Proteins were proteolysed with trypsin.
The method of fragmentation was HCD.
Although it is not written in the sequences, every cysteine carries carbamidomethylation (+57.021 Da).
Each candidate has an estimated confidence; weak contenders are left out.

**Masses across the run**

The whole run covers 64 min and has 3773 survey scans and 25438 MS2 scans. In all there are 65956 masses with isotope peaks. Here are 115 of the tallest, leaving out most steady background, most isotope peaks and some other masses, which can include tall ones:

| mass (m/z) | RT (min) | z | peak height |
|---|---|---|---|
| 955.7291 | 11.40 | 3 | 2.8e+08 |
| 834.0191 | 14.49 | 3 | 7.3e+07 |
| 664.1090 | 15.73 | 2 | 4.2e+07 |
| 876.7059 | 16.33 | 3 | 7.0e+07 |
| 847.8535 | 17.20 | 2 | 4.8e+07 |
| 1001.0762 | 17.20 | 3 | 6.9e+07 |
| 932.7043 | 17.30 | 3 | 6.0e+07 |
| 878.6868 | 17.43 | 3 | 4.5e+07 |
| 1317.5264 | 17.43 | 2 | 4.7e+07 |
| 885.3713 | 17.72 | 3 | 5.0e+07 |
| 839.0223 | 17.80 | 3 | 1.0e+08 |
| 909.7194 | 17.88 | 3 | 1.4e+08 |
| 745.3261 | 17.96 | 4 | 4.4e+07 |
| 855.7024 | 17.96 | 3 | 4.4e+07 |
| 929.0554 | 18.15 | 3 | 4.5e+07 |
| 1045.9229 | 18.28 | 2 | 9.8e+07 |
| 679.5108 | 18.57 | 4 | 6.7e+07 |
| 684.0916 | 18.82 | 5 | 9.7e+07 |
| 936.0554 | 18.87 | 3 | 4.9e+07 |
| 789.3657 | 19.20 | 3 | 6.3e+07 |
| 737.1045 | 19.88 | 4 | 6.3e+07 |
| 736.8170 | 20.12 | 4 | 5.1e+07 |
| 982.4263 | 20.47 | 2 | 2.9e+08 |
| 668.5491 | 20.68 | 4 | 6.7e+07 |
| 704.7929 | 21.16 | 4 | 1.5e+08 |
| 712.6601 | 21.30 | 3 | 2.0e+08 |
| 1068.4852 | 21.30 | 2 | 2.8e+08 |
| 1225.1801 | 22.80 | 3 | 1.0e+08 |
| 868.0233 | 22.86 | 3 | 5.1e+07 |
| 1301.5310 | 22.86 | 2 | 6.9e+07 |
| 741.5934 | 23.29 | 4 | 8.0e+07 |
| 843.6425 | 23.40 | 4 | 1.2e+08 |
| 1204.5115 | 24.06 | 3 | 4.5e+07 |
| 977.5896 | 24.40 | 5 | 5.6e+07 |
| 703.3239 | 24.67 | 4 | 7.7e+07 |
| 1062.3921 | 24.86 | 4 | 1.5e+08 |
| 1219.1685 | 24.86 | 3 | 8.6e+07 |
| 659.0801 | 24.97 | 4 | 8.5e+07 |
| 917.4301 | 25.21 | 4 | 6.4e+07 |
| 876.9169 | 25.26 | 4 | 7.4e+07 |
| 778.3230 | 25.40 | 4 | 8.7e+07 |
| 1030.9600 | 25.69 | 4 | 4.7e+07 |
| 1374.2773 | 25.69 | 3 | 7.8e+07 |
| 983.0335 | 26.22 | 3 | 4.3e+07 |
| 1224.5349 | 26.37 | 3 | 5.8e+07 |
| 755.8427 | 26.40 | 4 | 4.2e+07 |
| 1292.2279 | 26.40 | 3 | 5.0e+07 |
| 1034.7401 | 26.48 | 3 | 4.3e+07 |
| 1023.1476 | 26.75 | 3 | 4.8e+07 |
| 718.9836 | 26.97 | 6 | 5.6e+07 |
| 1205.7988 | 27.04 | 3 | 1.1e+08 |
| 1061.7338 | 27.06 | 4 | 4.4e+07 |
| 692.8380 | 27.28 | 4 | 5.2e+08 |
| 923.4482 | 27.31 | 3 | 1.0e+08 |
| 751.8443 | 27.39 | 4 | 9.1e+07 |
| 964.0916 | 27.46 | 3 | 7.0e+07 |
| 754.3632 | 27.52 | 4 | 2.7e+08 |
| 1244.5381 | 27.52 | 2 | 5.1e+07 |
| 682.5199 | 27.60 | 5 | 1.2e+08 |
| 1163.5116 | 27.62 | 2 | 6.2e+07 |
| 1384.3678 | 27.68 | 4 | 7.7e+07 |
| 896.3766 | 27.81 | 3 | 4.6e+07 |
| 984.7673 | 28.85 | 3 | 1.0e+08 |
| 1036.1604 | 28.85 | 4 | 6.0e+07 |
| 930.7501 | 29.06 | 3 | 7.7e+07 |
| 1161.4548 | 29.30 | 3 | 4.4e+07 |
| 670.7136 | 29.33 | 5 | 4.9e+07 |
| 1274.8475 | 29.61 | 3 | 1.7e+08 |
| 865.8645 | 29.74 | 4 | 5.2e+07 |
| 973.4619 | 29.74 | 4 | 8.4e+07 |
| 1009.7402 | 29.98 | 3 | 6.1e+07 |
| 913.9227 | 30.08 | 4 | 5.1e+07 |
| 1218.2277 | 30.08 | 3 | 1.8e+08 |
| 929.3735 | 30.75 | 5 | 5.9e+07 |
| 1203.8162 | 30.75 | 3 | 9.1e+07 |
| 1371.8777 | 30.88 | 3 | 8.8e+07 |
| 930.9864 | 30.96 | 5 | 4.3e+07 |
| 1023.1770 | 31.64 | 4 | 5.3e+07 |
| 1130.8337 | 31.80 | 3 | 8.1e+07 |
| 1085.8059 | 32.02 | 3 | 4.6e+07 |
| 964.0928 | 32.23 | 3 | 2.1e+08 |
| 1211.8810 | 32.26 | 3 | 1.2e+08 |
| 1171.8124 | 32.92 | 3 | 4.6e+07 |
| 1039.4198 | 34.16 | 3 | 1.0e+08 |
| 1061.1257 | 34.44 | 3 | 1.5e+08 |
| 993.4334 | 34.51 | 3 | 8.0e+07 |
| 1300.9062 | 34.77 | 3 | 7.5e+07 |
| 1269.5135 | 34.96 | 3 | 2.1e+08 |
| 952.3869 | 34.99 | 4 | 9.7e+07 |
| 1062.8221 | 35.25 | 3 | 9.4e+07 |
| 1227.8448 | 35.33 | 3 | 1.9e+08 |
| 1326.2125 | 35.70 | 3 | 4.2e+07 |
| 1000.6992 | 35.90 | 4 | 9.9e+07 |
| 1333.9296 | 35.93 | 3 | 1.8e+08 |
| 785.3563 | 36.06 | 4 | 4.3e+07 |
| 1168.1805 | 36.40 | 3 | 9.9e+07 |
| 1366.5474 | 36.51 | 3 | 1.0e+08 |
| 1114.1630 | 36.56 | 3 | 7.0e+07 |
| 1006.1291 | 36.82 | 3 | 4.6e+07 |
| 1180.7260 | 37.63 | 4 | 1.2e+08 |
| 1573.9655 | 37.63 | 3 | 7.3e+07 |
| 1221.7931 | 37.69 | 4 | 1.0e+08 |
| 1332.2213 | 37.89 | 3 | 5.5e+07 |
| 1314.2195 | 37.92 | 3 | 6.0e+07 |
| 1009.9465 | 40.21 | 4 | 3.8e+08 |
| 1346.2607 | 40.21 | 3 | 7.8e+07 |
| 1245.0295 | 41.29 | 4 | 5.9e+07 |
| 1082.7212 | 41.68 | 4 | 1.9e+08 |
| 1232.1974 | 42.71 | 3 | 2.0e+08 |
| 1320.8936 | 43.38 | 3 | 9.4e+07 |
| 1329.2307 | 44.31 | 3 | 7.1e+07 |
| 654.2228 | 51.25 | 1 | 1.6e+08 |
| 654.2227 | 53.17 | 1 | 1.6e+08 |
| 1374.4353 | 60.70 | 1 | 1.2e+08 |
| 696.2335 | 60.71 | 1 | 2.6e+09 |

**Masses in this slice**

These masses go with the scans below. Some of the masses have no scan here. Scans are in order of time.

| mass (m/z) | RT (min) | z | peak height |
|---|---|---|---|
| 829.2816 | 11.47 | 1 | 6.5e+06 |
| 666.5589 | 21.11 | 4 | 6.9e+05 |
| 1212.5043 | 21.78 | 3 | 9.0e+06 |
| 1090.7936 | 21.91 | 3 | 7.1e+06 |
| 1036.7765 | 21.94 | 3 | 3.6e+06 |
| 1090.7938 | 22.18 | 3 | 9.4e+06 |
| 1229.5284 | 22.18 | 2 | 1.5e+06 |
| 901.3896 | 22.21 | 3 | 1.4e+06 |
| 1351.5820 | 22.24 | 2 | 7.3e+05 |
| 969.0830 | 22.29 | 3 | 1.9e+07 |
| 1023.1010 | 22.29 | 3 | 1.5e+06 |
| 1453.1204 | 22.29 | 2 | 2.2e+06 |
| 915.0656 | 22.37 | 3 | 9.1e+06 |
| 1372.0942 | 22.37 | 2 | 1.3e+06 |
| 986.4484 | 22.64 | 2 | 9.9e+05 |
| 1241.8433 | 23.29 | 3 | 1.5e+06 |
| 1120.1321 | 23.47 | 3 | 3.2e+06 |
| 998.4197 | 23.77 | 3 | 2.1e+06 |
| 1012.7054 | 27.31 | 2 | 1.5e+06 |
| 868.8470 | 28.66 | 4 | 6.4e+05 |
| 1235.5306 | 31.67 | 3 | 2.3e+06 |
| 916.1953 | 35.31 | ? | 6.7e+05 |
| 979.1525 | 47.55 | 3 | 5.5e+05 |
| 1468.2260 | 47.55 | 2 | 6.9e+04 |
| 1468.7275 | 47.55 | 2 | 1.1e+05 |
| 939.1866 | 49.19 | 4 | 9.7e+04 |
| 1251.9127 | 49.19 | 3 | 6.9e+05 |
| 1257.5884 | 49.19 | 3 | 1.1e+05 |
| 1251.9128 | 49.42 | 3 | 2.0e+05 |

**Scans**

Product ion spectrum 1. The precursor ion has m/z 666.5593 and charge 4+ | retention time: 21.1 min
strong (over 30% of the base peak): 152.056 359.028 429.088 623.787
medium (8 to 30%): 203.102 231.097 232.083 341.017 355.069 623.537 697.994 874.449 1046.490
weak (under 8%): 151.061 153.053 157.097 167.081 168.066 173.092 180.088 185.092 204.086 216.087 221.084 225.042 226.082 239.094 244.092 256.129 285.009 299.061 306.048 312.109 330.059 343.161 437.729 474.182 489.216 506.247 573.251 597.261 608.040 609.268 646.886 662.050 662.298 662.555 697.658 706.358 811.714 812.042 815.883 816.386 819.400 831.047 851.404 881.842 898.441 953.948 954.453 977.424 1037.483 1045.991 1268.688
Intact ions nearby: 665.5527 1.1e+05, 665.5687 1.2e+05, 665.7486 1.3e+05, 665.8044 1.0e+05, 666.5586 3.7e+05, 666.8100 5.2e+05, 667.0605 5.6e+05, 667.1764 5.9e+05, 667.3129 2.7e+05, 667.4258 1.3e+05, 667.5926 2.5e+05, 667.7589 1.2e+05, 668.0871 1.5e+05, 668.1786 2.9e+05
Candidate peptides: {"TENEVPSPASSHHSSNQPASLTEEK": 0.90}
Ion assignments:
y3^2: 203.102
y8: 874.449
b2: 231.097
y20^2 13C: 1046.490
y23^3 13C: 812.042
y4-NH3: 489.216
parent-NH3^4: 662.298
y6: 706.358
y20^2: 1045.991
parent-NH3^4 13C: 662.555
y18^2 13C: 954.453
b4: 474.182
y8^2: 437.729
y23^3: 811.714
b17^3: 597.261
y18^2: 953.948
y20-NH3^2: 1037.483
y20^3: 697.658
parent-H2O^4: 662.050
y4: 506.247
b5: 573.251

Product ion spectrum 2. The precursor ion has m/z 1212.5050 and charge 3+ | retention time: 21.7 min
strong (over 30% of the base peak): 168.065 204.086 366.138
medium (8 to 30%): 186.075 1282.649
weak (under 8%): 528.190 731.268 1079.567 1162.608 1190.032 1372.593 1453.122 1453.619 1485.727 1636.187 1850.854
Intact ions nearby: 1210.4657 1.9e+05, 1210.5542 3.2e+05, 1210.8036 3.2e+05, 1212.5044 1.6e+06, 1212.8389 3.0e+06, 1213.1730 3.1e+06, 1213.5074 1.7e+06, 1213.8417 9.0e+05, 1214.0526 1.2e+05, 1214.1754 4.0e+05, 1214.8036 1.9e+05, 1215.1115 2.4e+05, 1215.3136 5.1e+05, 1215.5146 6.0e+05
Candidate peptides: unknown

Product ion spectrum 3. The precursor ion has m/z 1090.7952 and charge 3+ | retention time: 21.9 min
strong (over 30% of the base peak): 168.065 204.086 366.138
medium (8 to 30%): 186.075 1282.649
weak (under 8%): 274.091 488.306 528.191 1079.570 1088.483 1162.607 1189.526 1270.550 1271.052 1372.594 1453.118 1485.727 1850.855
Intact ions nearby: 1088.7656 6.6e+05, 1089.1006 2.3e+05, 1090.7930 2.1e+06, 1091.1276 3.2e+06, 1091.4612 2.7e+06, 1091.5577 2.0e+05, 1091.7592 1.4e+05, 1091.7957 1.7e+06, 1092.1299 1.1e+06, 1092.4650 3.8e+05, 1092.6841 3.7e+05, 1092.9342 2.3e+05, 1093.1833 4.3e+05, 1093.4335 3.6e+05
Candidate peptides: no peptide assigned

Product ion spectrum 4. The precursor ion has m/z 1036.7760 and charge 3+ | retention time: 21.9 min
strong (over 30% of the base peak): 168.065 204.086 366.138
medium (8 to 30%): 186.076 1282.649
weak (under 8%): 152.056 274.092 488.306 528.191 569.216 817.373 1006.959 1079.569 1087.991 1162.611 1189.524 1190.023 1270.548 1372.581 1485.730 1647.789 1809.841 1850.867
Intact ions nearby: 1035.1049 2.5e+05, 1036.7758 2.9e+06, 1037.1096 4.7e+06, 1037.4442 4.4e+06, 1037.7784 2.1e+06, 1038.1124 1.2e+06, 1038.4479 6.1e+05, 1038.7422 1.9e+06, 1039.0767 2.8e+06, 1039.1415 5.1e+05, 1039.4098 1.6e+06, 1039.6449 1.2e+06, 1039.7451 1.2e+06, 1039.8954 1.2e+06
Candidate peptides: no peptide assigned

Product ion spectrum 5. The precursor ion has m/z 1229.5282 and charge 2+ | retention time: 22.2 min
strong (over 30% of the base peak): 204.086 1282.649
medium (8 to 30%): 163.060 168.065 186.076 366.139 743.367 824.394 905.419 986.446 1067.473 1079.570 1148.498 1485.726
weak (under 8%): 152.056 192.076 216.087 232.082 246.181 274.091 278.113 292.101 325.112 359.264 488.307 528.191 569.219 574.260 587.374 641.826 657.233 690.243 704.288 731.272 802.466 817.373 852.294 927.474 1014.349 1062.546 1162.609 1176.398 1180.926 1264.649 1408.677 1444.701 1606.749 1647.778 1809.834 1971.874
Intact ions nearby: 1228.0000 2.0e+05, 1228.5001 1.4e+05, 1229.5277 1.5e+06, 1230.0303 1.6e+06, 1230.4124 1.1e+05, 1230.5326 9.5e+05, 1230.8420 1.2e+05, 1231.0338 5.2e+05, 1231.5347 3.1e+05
Candidate peptides: {"YNNTVEIVK, glycosylated (about 1378 Da of glycan, composition uncertain)": 0.90}
Ion assignments:
Y1: 1282.649
HexNAc: 204.086
HexNAc-2H2O: 168.065
HexHexNAc: 366.139
HexNAc-H2O: 186.076
Y5^2: 986.446
Y2^2: 743.367
Y0: 1079.570
Y4^2: 905.419
Y2: 1485.726
Y3^2: 824.394
Hex2HexNAc: 528.191
y4: 488.307
Y3: 1647.778
Y1^2: 641.826
y2: 246.181
Y5: 1971.874
y5: 587.374
b6-NH3: 704.288
Y4: 1809.834
y7: 802.466
b7-NH3: 817.373
b2: 278.113
b5-H2O: 574.260
y3: 359.264

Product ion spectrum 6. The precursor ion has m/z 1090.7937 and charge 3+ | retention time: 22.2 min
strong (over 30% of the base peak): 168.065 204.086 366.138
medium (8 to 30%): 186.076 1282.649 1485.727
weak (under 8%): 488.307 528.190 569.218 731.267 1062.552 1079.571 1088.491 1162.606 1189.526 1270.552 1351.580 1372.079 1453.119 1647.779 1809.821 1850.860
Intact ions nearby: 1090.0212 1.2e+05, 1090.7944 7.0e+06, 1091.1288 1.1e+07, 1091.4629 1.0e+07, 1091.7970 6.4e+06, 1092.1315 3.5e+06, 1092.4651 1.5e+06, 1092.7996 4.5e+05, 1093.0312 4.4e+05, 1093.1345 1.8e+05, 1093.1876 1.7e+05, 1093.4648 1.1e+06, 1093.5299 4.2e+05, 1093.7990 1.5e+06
Candidate peptides: no peptide assigned

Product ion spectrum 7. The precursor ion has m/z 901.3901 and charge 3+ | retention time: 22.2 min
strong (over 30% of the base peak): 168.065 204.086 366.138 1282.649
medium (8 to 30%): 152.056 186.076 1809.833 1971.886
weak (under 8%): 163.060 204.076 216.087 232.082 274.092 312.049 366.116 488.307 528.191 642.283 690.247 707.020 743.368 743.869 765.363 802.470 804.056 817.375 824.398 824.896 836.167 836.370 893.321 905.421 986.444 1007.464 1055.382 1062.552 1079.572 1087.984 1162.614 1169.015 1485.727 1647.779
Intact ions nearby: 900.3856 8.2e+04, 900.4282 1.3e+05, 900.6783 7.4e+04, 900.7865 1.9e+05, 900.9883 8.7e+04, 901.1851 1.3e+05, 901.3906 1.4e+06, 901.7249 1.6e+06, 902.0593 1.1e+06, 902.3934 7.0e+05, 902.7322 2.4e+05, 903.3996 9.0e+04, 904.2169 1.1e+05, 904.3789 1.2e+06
Candidate peptides: {"YN[Glycan:HexNAc4Hex5]NTVEIVK": 0.90}
Ion assignments:
HexHexNAc: 366.138
HexNAc: 204.086
HexNAc-2H2O: 168.065
Y1: 1282.649
HexNAc-H2O: 186.076
Y5: 1971.886
Y4: 1809.833
Hex2HexNAc: 528.191
Y3: 1647.779
Y2: 1485.727
Y0: 1079.572
Y4^2: 905.421
Y5^2: 986.444
b7-NH3: 817.375
y4: 488.307
Y2^2 13C: 743.869
Y2^2: 743.368
Y3^2 13C: 824.896
y7: 802.470
Y3^2: 824.398

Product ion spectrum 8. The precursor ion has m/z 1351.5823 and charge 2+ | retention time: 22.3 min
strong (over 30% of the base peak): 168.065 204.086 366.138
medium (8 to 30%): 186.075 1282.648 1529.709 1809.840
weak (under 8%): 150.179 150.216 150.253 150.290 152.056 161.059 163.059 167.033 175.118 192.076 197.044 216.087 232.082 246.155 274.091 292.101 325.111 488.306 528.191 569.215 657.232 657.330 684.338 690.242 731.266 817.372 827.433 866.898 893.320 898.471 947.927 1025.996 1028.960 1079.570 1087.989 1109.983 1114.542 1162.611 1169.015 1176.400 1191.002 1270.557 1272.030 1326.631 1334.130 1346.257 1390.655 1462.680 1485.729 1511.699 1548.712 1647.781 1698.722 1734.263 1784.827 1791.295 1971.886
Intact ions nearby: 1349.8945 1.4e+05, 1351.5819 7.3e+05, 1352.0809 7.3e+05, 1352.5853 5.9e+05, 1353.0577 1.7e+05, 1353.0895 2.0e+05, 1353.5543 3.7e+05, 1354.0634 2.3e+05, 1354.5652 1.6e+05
Candidate peptides: none found

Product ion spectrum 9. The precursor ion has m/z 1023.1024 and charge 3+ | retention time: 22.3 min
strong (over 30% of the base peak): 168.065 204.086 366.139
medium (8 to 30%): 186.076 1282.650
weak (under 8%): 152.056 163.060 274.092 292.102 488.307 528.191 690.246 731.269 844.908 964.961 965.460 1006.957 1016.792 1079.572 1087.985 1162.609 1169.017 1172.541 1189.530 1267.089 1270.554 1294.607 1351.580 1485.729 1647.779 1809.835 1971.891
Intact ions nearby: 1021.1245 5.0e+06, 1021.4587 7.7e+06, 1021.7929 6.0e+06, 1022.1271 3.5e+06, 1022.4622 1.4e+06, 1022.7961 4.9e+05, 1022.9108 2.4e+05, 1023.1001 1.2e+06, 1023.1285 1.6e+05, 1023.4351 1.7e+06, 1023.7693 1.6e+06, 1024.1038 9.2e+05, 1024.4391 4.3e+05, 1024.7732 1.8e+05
Candidate peptides: no reliable match

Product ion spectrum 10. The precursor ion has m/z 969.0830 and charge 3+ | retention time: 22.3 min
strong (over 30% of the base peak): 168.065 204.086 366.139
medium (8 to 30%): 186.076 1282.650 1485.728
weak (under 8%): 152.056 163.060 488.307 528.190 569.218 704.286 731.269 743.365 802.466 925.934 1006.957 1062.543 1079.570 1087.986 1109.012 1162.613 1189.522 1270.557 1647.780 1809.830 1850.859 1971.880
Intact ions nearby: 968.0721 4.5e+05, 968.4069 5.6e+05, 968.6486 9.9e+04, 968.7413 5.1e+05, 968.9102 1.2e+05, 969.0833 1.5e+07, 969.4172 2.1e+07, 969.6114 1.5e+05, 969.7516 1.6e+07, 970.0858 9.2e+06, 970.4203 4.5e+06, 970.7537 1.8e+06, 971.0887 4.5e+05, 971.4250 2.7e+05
Candidate peptides: {"YN[Glycan:HexNAc5Hex5]NTVEIVK": 0.90}
Ion assignments:
HexHexNAc: 366.139
HexNAc: 204.086
HexNAc-2H2O: 168.065
Y1: 1282.650
HexNAc-H2O: 186.076
Y2: 1485.728
Y0: 1079.570
Hex2HexNAc: 528.190
Y3: 1647.780
Y4: 1809.830
y4: 488.307
b6-NH3: 704.286
Y5: 1971.880
Y2^2: 743.365
y7: 802.466

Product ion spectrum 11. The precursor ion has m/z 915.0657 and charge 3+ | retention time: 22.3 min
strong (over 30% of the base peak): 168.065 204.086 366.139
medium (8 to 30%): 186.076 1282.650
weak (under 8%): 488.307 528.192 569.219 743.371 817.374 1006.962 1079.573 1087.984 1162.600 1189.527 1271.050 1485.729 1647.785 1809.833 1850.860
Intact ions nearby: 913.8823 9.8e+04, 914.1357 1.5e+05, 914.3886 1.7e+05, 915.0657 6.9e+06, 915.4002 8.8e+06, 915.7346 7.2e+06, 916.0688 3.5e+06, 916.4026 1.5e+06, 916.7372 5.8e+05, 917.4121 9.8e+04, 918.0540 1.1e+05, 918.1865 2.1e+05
Candidate peptides: none found

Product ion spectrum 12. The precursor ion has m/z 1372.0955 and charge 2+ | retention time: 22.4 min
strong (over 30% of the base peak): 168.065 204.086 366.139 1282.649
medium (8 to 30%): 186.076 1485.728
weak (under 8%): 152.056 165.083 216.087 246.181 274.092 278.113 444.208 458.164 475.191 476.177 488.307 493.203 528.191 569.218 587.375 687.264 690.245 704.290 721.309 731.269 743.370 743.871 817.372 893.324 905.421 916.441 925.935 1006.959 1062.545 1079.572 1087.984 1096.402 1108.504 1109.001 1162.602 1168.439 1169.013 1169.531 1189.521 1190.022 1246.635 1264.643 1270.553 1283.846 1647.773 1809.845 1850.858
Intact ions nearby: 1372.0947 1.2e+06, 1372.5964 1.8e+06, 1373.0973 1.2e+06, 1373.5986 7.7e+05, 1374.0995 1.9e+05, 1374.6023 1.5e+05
Candidate peptides: {"YN[Glycan:HexNAc5Hex4]NTVEIVK": 0.90}
Ion assignments:
HexHexNAc: 366.139
HexNAc: 204.086
HexNAc-2H2O: 168.065
Y1: 1282.649
HexNAc-H2O: 186.076
Y2: 1485.728
Y0: 1079.572
Hex2HexNAc: 528.191
Y4: 1809.845
Y3: 1647.773
y4: 488.307
b7-NH3: 817.372
b6-NH3: 704.290
b4-H2O: 475.191
b8-NH3: 916.441
b4-NH3: 476.177
Y4^2: 905.421
NTVE internal: 444.208
b2: 278.113
Y2^2 13C: 743.871
Y2^2: 743.370
b4: 493.203
y5: 587.375
y2: 246.181
b6: 721.309

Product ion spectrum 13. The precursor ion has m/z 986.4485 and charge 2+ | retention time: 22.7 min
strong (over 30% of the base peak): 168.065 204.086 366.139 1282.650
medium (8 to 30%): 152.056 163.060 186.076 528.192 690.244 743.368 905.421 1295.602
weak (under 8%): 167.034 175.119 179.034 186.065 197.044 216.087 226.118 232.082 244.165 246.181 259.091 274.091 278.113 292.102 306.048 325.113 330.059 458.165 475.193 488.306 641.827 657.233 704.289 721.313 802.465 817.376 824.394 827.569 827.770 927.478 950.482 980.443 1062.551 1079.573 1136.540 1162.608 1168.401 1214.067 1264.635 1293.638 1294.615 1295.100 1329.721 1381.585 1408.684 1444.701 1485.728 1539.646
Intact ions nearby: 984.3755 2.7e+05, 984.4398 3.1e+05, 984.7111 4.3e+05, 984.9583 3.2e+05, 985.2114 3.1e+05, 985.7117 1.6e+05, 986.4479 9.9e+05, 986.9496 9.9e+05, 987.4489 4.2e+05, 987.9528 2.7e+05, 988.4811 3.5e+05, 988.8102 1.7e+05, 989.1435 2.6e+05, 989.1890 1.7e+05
Candidate peptides: {"YNNTVEIVK with an N-glycan of about 892 Da, composition not settled": 0.90}
Ion assignments:
HexNAc: 204.086
Y1: 1282.650
HexNAc-2H2O: 168.065
HexHexNAc: 366.139
HexNAc-H2O: 186.076
Y2^2: 743.368
Y4^2: 905.421
Hex2HexNAc: 528.192
Y0: 1079.573
Y3^2: 824.394
Y2: 1485.728
Y1^2: 641.827
y4: 488.306
b7-NH3: 817.376
b2: 278.113
y2: 246.181
y7: 802.465
b6-NH3: 704.289
b4-H2O: 475.193
b6: 721.313

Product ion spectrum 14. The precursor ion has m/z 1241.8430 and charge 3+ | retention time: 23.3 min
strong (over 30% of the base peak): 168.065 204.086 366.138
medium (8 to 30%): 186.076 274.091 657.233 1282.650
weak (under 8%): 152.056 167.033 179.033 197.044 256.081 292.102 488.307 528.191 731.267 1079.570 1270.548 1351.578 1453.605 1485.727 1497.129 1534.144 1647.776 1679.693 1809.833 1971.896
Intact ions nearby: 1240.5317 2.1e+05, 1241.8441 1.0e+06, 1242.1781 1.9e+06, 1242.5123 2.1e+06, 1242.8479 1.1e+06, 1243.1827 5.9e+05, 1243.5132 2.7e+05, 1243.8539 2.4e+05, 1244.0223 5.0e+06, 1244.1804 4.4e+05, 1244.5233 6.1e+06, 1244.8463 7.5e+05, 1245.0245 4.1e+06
Candidate peptides: not identified

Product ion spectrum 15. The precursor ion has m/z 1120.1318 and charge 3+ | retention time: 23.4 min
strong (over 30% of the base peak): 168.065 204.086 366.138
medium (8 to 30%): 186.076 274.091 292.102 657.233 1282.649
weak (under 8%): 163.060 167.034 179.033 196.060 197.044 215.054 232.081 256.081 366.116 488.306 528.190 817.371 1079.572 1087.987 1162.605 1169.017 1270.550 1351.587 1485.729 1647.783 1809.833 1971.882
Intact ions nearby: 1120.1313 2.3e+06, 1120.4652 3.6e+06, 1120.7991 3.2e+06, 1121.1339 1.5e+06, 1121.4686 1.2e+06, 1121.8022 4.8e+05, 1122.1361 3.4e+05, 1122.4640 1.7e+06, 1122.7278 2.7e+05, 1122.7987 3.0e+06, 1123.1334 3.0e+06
Candidate peptides: no peptide assigned

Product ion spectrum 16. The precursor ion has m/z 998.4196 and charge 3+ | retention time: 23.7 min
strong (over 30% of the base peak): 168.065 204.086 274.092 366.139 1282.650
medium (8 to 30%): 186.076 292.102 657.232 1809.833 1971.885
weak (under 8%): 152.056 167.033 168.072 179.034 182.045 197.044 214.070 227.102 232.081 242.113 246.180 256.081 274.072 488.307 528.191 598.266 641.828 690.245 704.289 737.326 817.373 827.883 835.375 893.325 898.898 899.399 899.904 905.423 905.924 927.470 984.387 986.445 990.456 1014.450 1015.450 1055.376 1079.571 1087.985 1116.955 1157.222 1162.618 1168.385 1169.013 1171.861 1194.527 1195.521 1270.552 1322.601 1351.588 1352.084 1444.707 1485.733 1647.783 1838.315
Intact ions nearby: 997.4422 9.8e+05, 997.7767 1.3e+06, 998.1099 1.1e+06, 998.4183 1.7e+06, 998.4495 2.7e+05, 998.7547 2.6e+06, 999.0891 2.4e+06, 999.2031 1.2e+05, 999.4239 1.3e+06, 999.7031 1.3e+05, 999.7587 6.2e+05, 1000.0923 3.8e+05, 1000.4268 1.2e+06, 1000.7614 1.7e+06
Candidate peptides: {"YN[Glycan:HexNAc4Hex5NeuAc1]NTVEIVK": 0.90}
Ion assignments:
HexHexNAc: 366.139
HexNAc: 204.086
HexNAc-2H2O: 168.065
NeuAc-H2O: 274.092
Y1: 1282.650
HexNAc-H2O: 186.076
Y5: 1971.885
Y4: 1809.833
NeuAc: 292.102
HexHexNAcNeuAc: 657.232
Hex2HexNAc: 528.191
Y3: 1647.783
Y0: 1079.571
Y2: 1485.733
y4: 488.307
Y5^2: 986.445
b7-NH3: 817.373
Y1^2: 641.828
Y4^2 13C: 905.924
Y4^2: 905.423
y2: 246.180
b6-NH3: 704.289

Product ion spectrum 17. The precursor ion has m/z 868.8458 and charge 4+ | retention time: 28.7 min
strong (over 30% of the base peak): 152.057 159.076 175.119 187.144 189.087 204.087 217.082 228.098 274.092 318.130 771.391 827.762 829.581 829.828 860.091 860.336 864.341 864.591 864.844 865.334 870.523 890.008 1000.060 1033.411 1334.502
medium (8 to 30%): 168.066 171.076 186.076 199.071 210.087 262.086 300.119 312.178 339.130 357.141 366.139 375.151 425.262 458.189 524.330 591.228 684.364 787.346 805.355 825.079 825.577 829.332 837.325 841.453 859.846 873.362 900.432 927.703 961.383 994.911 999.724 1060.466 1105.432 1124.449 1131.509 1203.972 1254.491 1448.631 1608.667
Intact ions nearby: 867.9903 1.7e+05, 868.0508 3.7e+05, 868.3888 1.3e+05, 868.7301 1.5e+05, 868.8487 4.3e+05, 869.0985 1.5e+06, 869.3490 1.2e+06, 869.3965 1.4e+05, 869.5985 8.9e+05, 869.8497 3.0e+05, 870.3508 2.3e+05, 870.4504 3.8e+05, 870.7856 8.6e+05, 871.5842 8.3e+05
Candidate peptides: {"GTSETDTICTCEEGWHCTSEACESCVLHR": 0.99}
Ion assignments:
y14-NH3^2: 864.844
SE internal: 217.082
parent-NH3^4: 864.591
y1: 175.119
y21^3: 890.008
parent-H2O^4: 864.341
b3-H2O: 228.098
y24^3 13C: 1000.060
y25^3: 1033.411
y27^4 13C: 829.581
y6: 771.391
TS internal: 189.087
TSE internal: 318.130
y27^4 13C2: 829.828
b2: 159.076
y21^2: 1334.502
y20^2: 1254.491
y3: 425.262
y8: 1060.466
TSE-H2O internal: 300.119
SE-H2O internal: 199.071
y2: 312.178
y7: 900.432
y16^2: 994.911
TS-H2O internal: 171.076
y19^2: 1203.972
y22^3: 927.703
b4-H2O: 357.141
y14^2: 873.362
y24^3: 999.724
b8-H2O: 787.346
y5: 684.364
CT internal: 262.086
y9: 1131.509
y23^3: 961.383
y13: 1608.667
y27^3: 1105.432
b8: 805.355
y27^4: 829.332
b4: 375.151
y4: 524.330
b6: 591.228
y12: 1448.631
b5-H2O: 458.189

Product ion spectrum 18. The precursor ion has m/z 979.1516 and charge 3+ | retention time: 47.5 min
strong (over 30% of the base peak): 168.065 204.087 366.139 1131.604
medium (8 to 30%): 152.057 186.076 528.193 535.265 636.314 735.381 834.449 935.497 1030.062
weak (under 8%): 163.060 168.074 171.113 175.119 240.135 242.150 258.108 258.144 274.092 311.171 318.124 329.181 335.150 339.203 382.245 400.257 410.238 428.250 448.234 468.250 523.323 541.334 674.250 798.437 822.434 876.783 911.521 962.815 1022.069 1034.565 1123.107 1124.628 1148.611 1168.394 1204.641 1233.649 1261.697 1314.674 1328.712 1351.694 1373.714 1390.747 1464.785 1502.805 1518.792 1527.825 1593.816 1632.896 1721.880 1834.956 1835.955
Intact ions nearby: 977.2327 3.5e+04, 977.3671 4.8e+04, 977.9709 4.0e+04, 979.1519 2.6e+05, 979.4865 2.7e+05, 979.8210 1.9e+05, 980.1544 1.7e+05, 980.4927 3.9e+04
Candidate peptides: {"GIASVLQELN[Glycan:HexNAc2Hex2Fuc1]VTVVTSLCR": 0.90}
Ion assignments:
HexNAc: 204.087
HexHexNAc: 366.139
HexNAc-2H2O: 168.065
y6: 735.381
y8: 935.497
HexNAc-H2O: 186.076
y5: 636.314
Hex2HexNAc: 528.193
Y0^2: 1030.062
y7: 834.449
y4: 535.265
b5-H2O: 410.238
b11: 1124.628
y9: 1034.565
b3: 242.150
b8: 798.437
y2: 335.150
b4-H2O: 311.171
b2: 171.113
b5: 428.250
y1: 175.119
y11: 1261.697
y3: 448.234
Y2^3: 822.434
b4: 329.181
y10: 1148.611
y12: 1390.747
b6: 541.334
Y1+Fuc^2: 1204.641
ASV-H2O internal: 240.135
y12-NH3: 1373.714
b6-H2O: 523.323
b9: 911.521
y13: 1518.792
y2-NH3: 318.124
y8^2: 468.250
QE internal: 258.108
ASV internal: 258.144
a5: 400.257

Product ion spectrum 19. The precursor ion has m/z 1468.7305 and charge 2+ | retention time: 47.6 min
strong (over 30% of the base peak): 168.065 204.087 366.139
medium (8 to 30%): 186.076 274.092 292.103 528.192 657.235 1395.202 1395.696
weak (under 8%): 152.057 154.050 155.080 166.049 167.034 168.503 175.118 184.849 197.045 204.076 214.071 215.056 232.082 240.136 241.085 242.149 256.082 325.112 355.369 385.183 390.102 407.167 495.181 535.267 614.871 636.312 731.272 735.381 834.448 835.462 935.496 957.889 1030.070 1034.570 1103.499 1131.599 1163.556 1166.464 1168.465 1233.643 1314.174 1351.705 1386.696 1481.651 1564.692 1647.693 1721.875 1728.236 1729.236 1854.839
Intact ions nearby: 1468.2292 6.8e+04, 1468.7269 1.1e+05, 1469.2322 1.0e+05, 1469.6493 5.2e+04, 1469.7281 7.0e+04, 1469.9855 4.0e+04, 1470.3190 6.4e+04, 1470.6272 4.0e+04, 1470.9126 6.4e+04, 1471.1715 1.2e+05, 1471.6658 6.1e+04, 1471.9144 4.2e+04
Candidate peptides: {"GIASVLQELNVTVVTSLCR carrying about 876 Da of N-glycan of unsettled composition, taking the precursor as the M+1 isotope peak": 0.90}
Ion assignments:
HexNAc: 204.087
HexHexNAc: 366.139
HexNAc-2H2O: 168.065
HexNAc-H2O: 186.076
Y4^2 13C: 1395.696
Hex2HexNAc: 528.192
Y4^2: 1395.202
y6: 735.381
y8: 935.496
y5: 636.312
Y3^2: 1314.174
y1: 175.118
Y0^2: 1030.070
y9: 1034.570
y4: 535.267
b3: 242.149
y7: 834.448

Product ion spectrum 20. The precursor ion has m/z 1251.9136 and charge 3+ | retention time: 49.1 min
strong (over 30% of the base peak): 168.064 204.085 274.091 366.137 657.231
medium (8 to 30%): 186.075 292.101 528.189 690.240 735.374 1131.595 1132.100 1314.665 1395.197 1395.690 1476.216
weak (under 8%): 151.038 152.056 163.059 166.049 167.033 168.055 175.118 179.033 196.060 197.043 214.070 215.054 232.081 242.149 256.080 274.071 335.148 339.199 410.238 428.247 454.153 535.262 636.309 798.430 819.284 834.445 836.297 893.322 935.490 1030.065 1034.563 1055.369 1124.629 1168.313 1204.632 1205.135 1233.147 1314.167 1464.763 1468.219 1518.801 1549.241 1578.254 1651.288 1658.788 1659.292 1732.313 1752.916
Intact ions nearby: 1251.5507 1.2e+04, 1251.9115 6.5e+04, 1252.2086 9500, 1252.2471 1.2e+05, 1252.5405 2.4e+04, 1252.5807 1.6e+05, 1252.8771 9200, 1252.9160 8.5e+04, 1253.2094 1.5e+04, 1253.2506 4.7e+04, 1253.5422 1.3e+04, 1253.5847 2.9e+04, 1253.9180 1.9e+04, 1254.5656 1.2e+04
Candidate peptides: {"GIASVLQELN[Glycan:HexNAc3Hex4Fuc1NeuAc1]VTVVTSLCR": 0.90}
Ion assignments:
HexNAc: 204.085
HexHexNAc: 366.137
NeuAc-H2O: 274.091
HexNAc-2H2O: 168.064
HexHexNAcNeuAc: 657.231
HexNAc-H2O: 186.075
NeuAc: 292.101
Y4^2 13C: 1395.690
Hex2HexNAc: 528.189
Y5^2: 1476.216
y6: 735.374
Y4^2: 1395.197
Y3^2 13C: 1314.665
y8: 935.490
y5: 636.309
Y2^2: 1233.147
Y0^2: 1030.065
Y1+Fuc^2 13C: 1205.135
Y3^2: 1314.167
y4: 535.262
y7: 834.445
b11: 1124.629
y9: 1034.563
b5: 428.247
y2: 335.148
b5-H2O: 410.238
y1: 175.118
Y1+Fuc^2: 1204.632
b3: 242.149
b8: 798.430

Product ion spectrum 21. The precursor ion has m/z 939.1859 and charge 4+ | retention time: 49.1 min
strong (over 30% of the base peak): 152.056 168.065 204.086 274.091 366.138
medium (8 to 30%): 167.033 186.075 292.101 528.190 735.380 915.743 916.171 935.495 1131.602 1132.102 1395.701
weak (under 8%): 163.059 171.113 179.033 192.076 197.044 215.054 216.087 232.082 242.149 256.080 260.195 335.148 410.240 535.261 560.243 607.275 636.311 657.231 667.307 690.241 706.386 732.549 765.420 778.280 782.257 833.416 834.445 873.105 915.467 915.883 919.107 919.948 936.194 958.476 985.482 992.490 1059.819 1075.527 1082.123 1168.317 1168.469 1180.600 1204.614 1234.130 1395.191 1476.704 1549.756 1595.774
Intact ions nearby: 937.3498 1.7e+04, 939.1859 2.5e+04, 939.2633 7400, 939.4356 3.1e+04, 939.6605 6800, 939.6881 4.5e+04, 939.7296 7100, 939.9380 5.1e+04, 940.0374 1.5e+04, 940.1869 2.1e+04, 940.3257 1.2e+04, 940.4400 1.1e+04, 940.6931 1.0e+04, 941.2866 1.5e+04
Candidate peptides: no confident match

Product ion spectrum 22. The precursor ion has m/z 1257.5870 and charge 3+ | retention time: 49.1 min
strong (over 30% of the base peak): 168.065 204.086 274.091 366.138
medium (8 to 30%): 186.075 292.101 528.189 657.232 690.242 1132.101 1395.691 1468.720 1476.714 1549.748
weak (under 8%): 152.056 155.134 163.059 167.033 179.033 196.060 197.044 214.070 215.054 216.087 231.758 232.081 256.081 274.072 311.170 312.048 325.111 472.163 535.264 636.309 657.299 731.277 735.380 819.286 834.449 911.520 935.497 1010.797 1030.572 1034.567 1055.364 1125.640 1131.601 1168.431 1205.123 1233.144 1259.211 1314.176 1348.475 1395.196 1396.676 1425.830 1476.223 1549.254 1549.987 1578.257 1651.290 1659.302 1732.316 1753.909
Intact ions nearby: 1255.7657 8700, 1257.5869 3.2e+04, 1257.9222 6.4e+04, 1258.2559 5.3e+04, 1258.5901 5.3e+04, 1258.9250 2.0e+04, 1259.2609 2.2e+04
Candidate peptides: {"GIASVLQELN[Glycan:HexNAc3Hex5NeuAc1]VTVVTSLCR at M+1": 0.90}
Ion assignments:
HexNAc: 204.086
HexHexNAc: 366.138
NeuAc-H2O: 274.091
HexNAc-2H2O: 168.065
HexHexNAcNeuAc: 657.232
HexNAc-H2O: 186.075
NeuAc: 292.101
Y5^2 13C: 1476.714
Hex2HexNAc: 528.189
Y4^2 13C: 1395.691
y5: 636.309
y8: 935.497
y6: 735.380
Y5^2: 1476.223
Y4^2: 1395.196
Y3^2: 1314.176
y4: 535.264
y7: 834.449
Y2^2: 1233.144
b9: 911.520
b4-H2O: 311.170
y9: 1034.567

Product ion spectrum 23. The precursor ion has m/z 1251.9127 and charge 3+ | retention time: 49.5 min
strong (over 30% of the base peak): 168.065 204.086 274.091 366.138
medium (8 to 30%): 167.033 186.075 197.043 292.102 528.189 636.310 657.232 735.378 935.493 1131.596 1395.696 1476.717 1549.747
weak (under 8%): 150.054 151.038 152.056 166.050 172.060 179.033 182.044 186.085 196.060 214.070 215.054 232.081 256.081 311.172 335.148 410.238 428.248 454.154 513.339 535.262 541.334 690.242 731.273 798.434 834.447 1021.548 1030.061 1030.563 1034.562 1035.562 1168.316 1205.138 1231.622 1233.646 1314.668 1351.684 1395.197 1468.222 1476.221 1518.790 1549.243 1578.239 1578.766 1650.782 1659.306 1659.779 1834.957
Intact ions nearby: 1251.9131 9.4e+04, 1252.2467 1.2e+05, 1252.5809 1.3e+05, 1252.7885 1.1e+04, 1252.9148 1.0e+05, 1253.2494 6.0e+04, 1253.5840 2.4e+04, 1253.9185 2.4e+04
Candidate peptides: {"GIASVLQELNVTVVTSLCR plus an N-glycan near 1695 Da; its composition is open": 0.90}
Ion assignments:
HexNAc: 204.086
NeuAc-H2O: 274.091
HexNAc-2H2O: 168.065
HexHexNAc: 366.138
NeuAc: 292.102
HexNAc-H2O: 186.075
HexHexNAcNeuAc: 657.232
Y5^2 13C: 1476.717
y6: 735.378
y8: 935.493
Y4^2 13C: 1395.696
Hex2HexNAc: 528.189
y5: 636.310
y7: 834.447
Y5^2: 1476.221
Y4^2: 1395.197
Y0^2 13C: 1030.563
y9 13C: 1035.562
y9: 1034.562
y2: 335.148
y4: 535.262
Y0^2: 1030.061
b8: 798.434
b4-H2O: 311.172
b5-H2O: 410.238
b5: 428.248
a6: 513.339
b6: 541.334
y13: 1518.790

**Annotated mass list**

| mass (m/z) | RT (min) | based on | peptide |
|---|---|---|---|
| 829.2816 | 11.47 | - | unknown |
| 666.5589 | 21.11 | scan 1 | TENEVPSPASSHHSSNQPASLTEEK |
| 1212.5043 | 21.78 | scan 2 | unknown |
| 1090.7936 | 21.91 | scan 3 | unknown |
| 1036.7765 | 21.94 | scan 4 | unknown |
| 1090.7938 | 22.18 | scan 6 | unknown |
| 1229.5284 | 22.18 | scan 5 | YNNTVEIVK carrying about 1378 Da of N-glycan of unsettled composition |
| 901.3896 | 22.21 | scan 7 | YN[Glycan:HexNAc4Hex5]NTVEIVK |
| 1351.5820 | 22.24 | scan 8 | unknown |
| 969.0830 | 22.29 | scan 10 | YN[Glycan:HexNAc5Hex5]NTVEIVK |
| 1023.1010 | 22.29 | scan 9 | unknown |
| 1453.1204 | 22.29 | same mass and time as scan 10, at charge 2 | YN[Glycan:HexNAc5Hex5]NTVEIVK |
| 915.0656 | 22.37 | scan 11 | unknown |
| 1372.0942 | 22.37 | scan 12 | YN[Glycan:HexNAc5Hex4]NTVEIVK |
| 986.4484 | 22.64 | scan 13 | YNNTVEIVK carrying about 892 Da of N-glycan of unsettled composition |
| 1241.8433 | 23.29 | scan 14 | unknown |
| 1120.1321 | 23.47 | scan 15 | unknown |
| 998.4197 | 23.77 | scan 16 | YN[Glycan:HexNAc4Hex5NeuAc1]NTVEIVK |
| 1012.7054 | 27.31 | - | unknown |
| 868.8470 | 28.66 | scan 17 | GTSETDTICTCEEGWHCTSEACESCVLHR |
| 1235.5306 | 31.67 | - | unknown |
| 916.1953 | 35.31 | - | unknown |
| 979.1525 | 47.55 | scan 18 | GIASVLQELN[Glycan:HexNAc2Hex2Fuc1]VTVVTSLCR |
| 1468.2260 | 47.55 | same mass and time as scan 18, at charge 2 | GIASVLQELN[Glycan:HexNAc2Hex2Fuc1]VTVVTSLCR |
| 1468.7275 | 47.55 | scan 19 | GIASVLQELNVTVVTSLCR plus an N-glycan near 876 Da; its composition is open, taking the precursor as the M+1 isotope peak |
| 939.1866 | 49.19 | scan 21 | unknown |
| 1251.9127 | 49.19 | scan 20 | GIASVLQELN[Glycan:HexNAc3Hex4Fuc1NeuAc1]VTVVTSLCR |
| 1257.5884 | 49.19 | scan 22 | GIASVLQELN[Glycan:HexNAc3Hex5NeuAc1]VTVVTSLCR at M+1 |
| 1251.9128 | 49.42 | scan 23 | GIASVLQELNVTVVTSLCR plus an N-glycan near 1695 Da; its composition is open |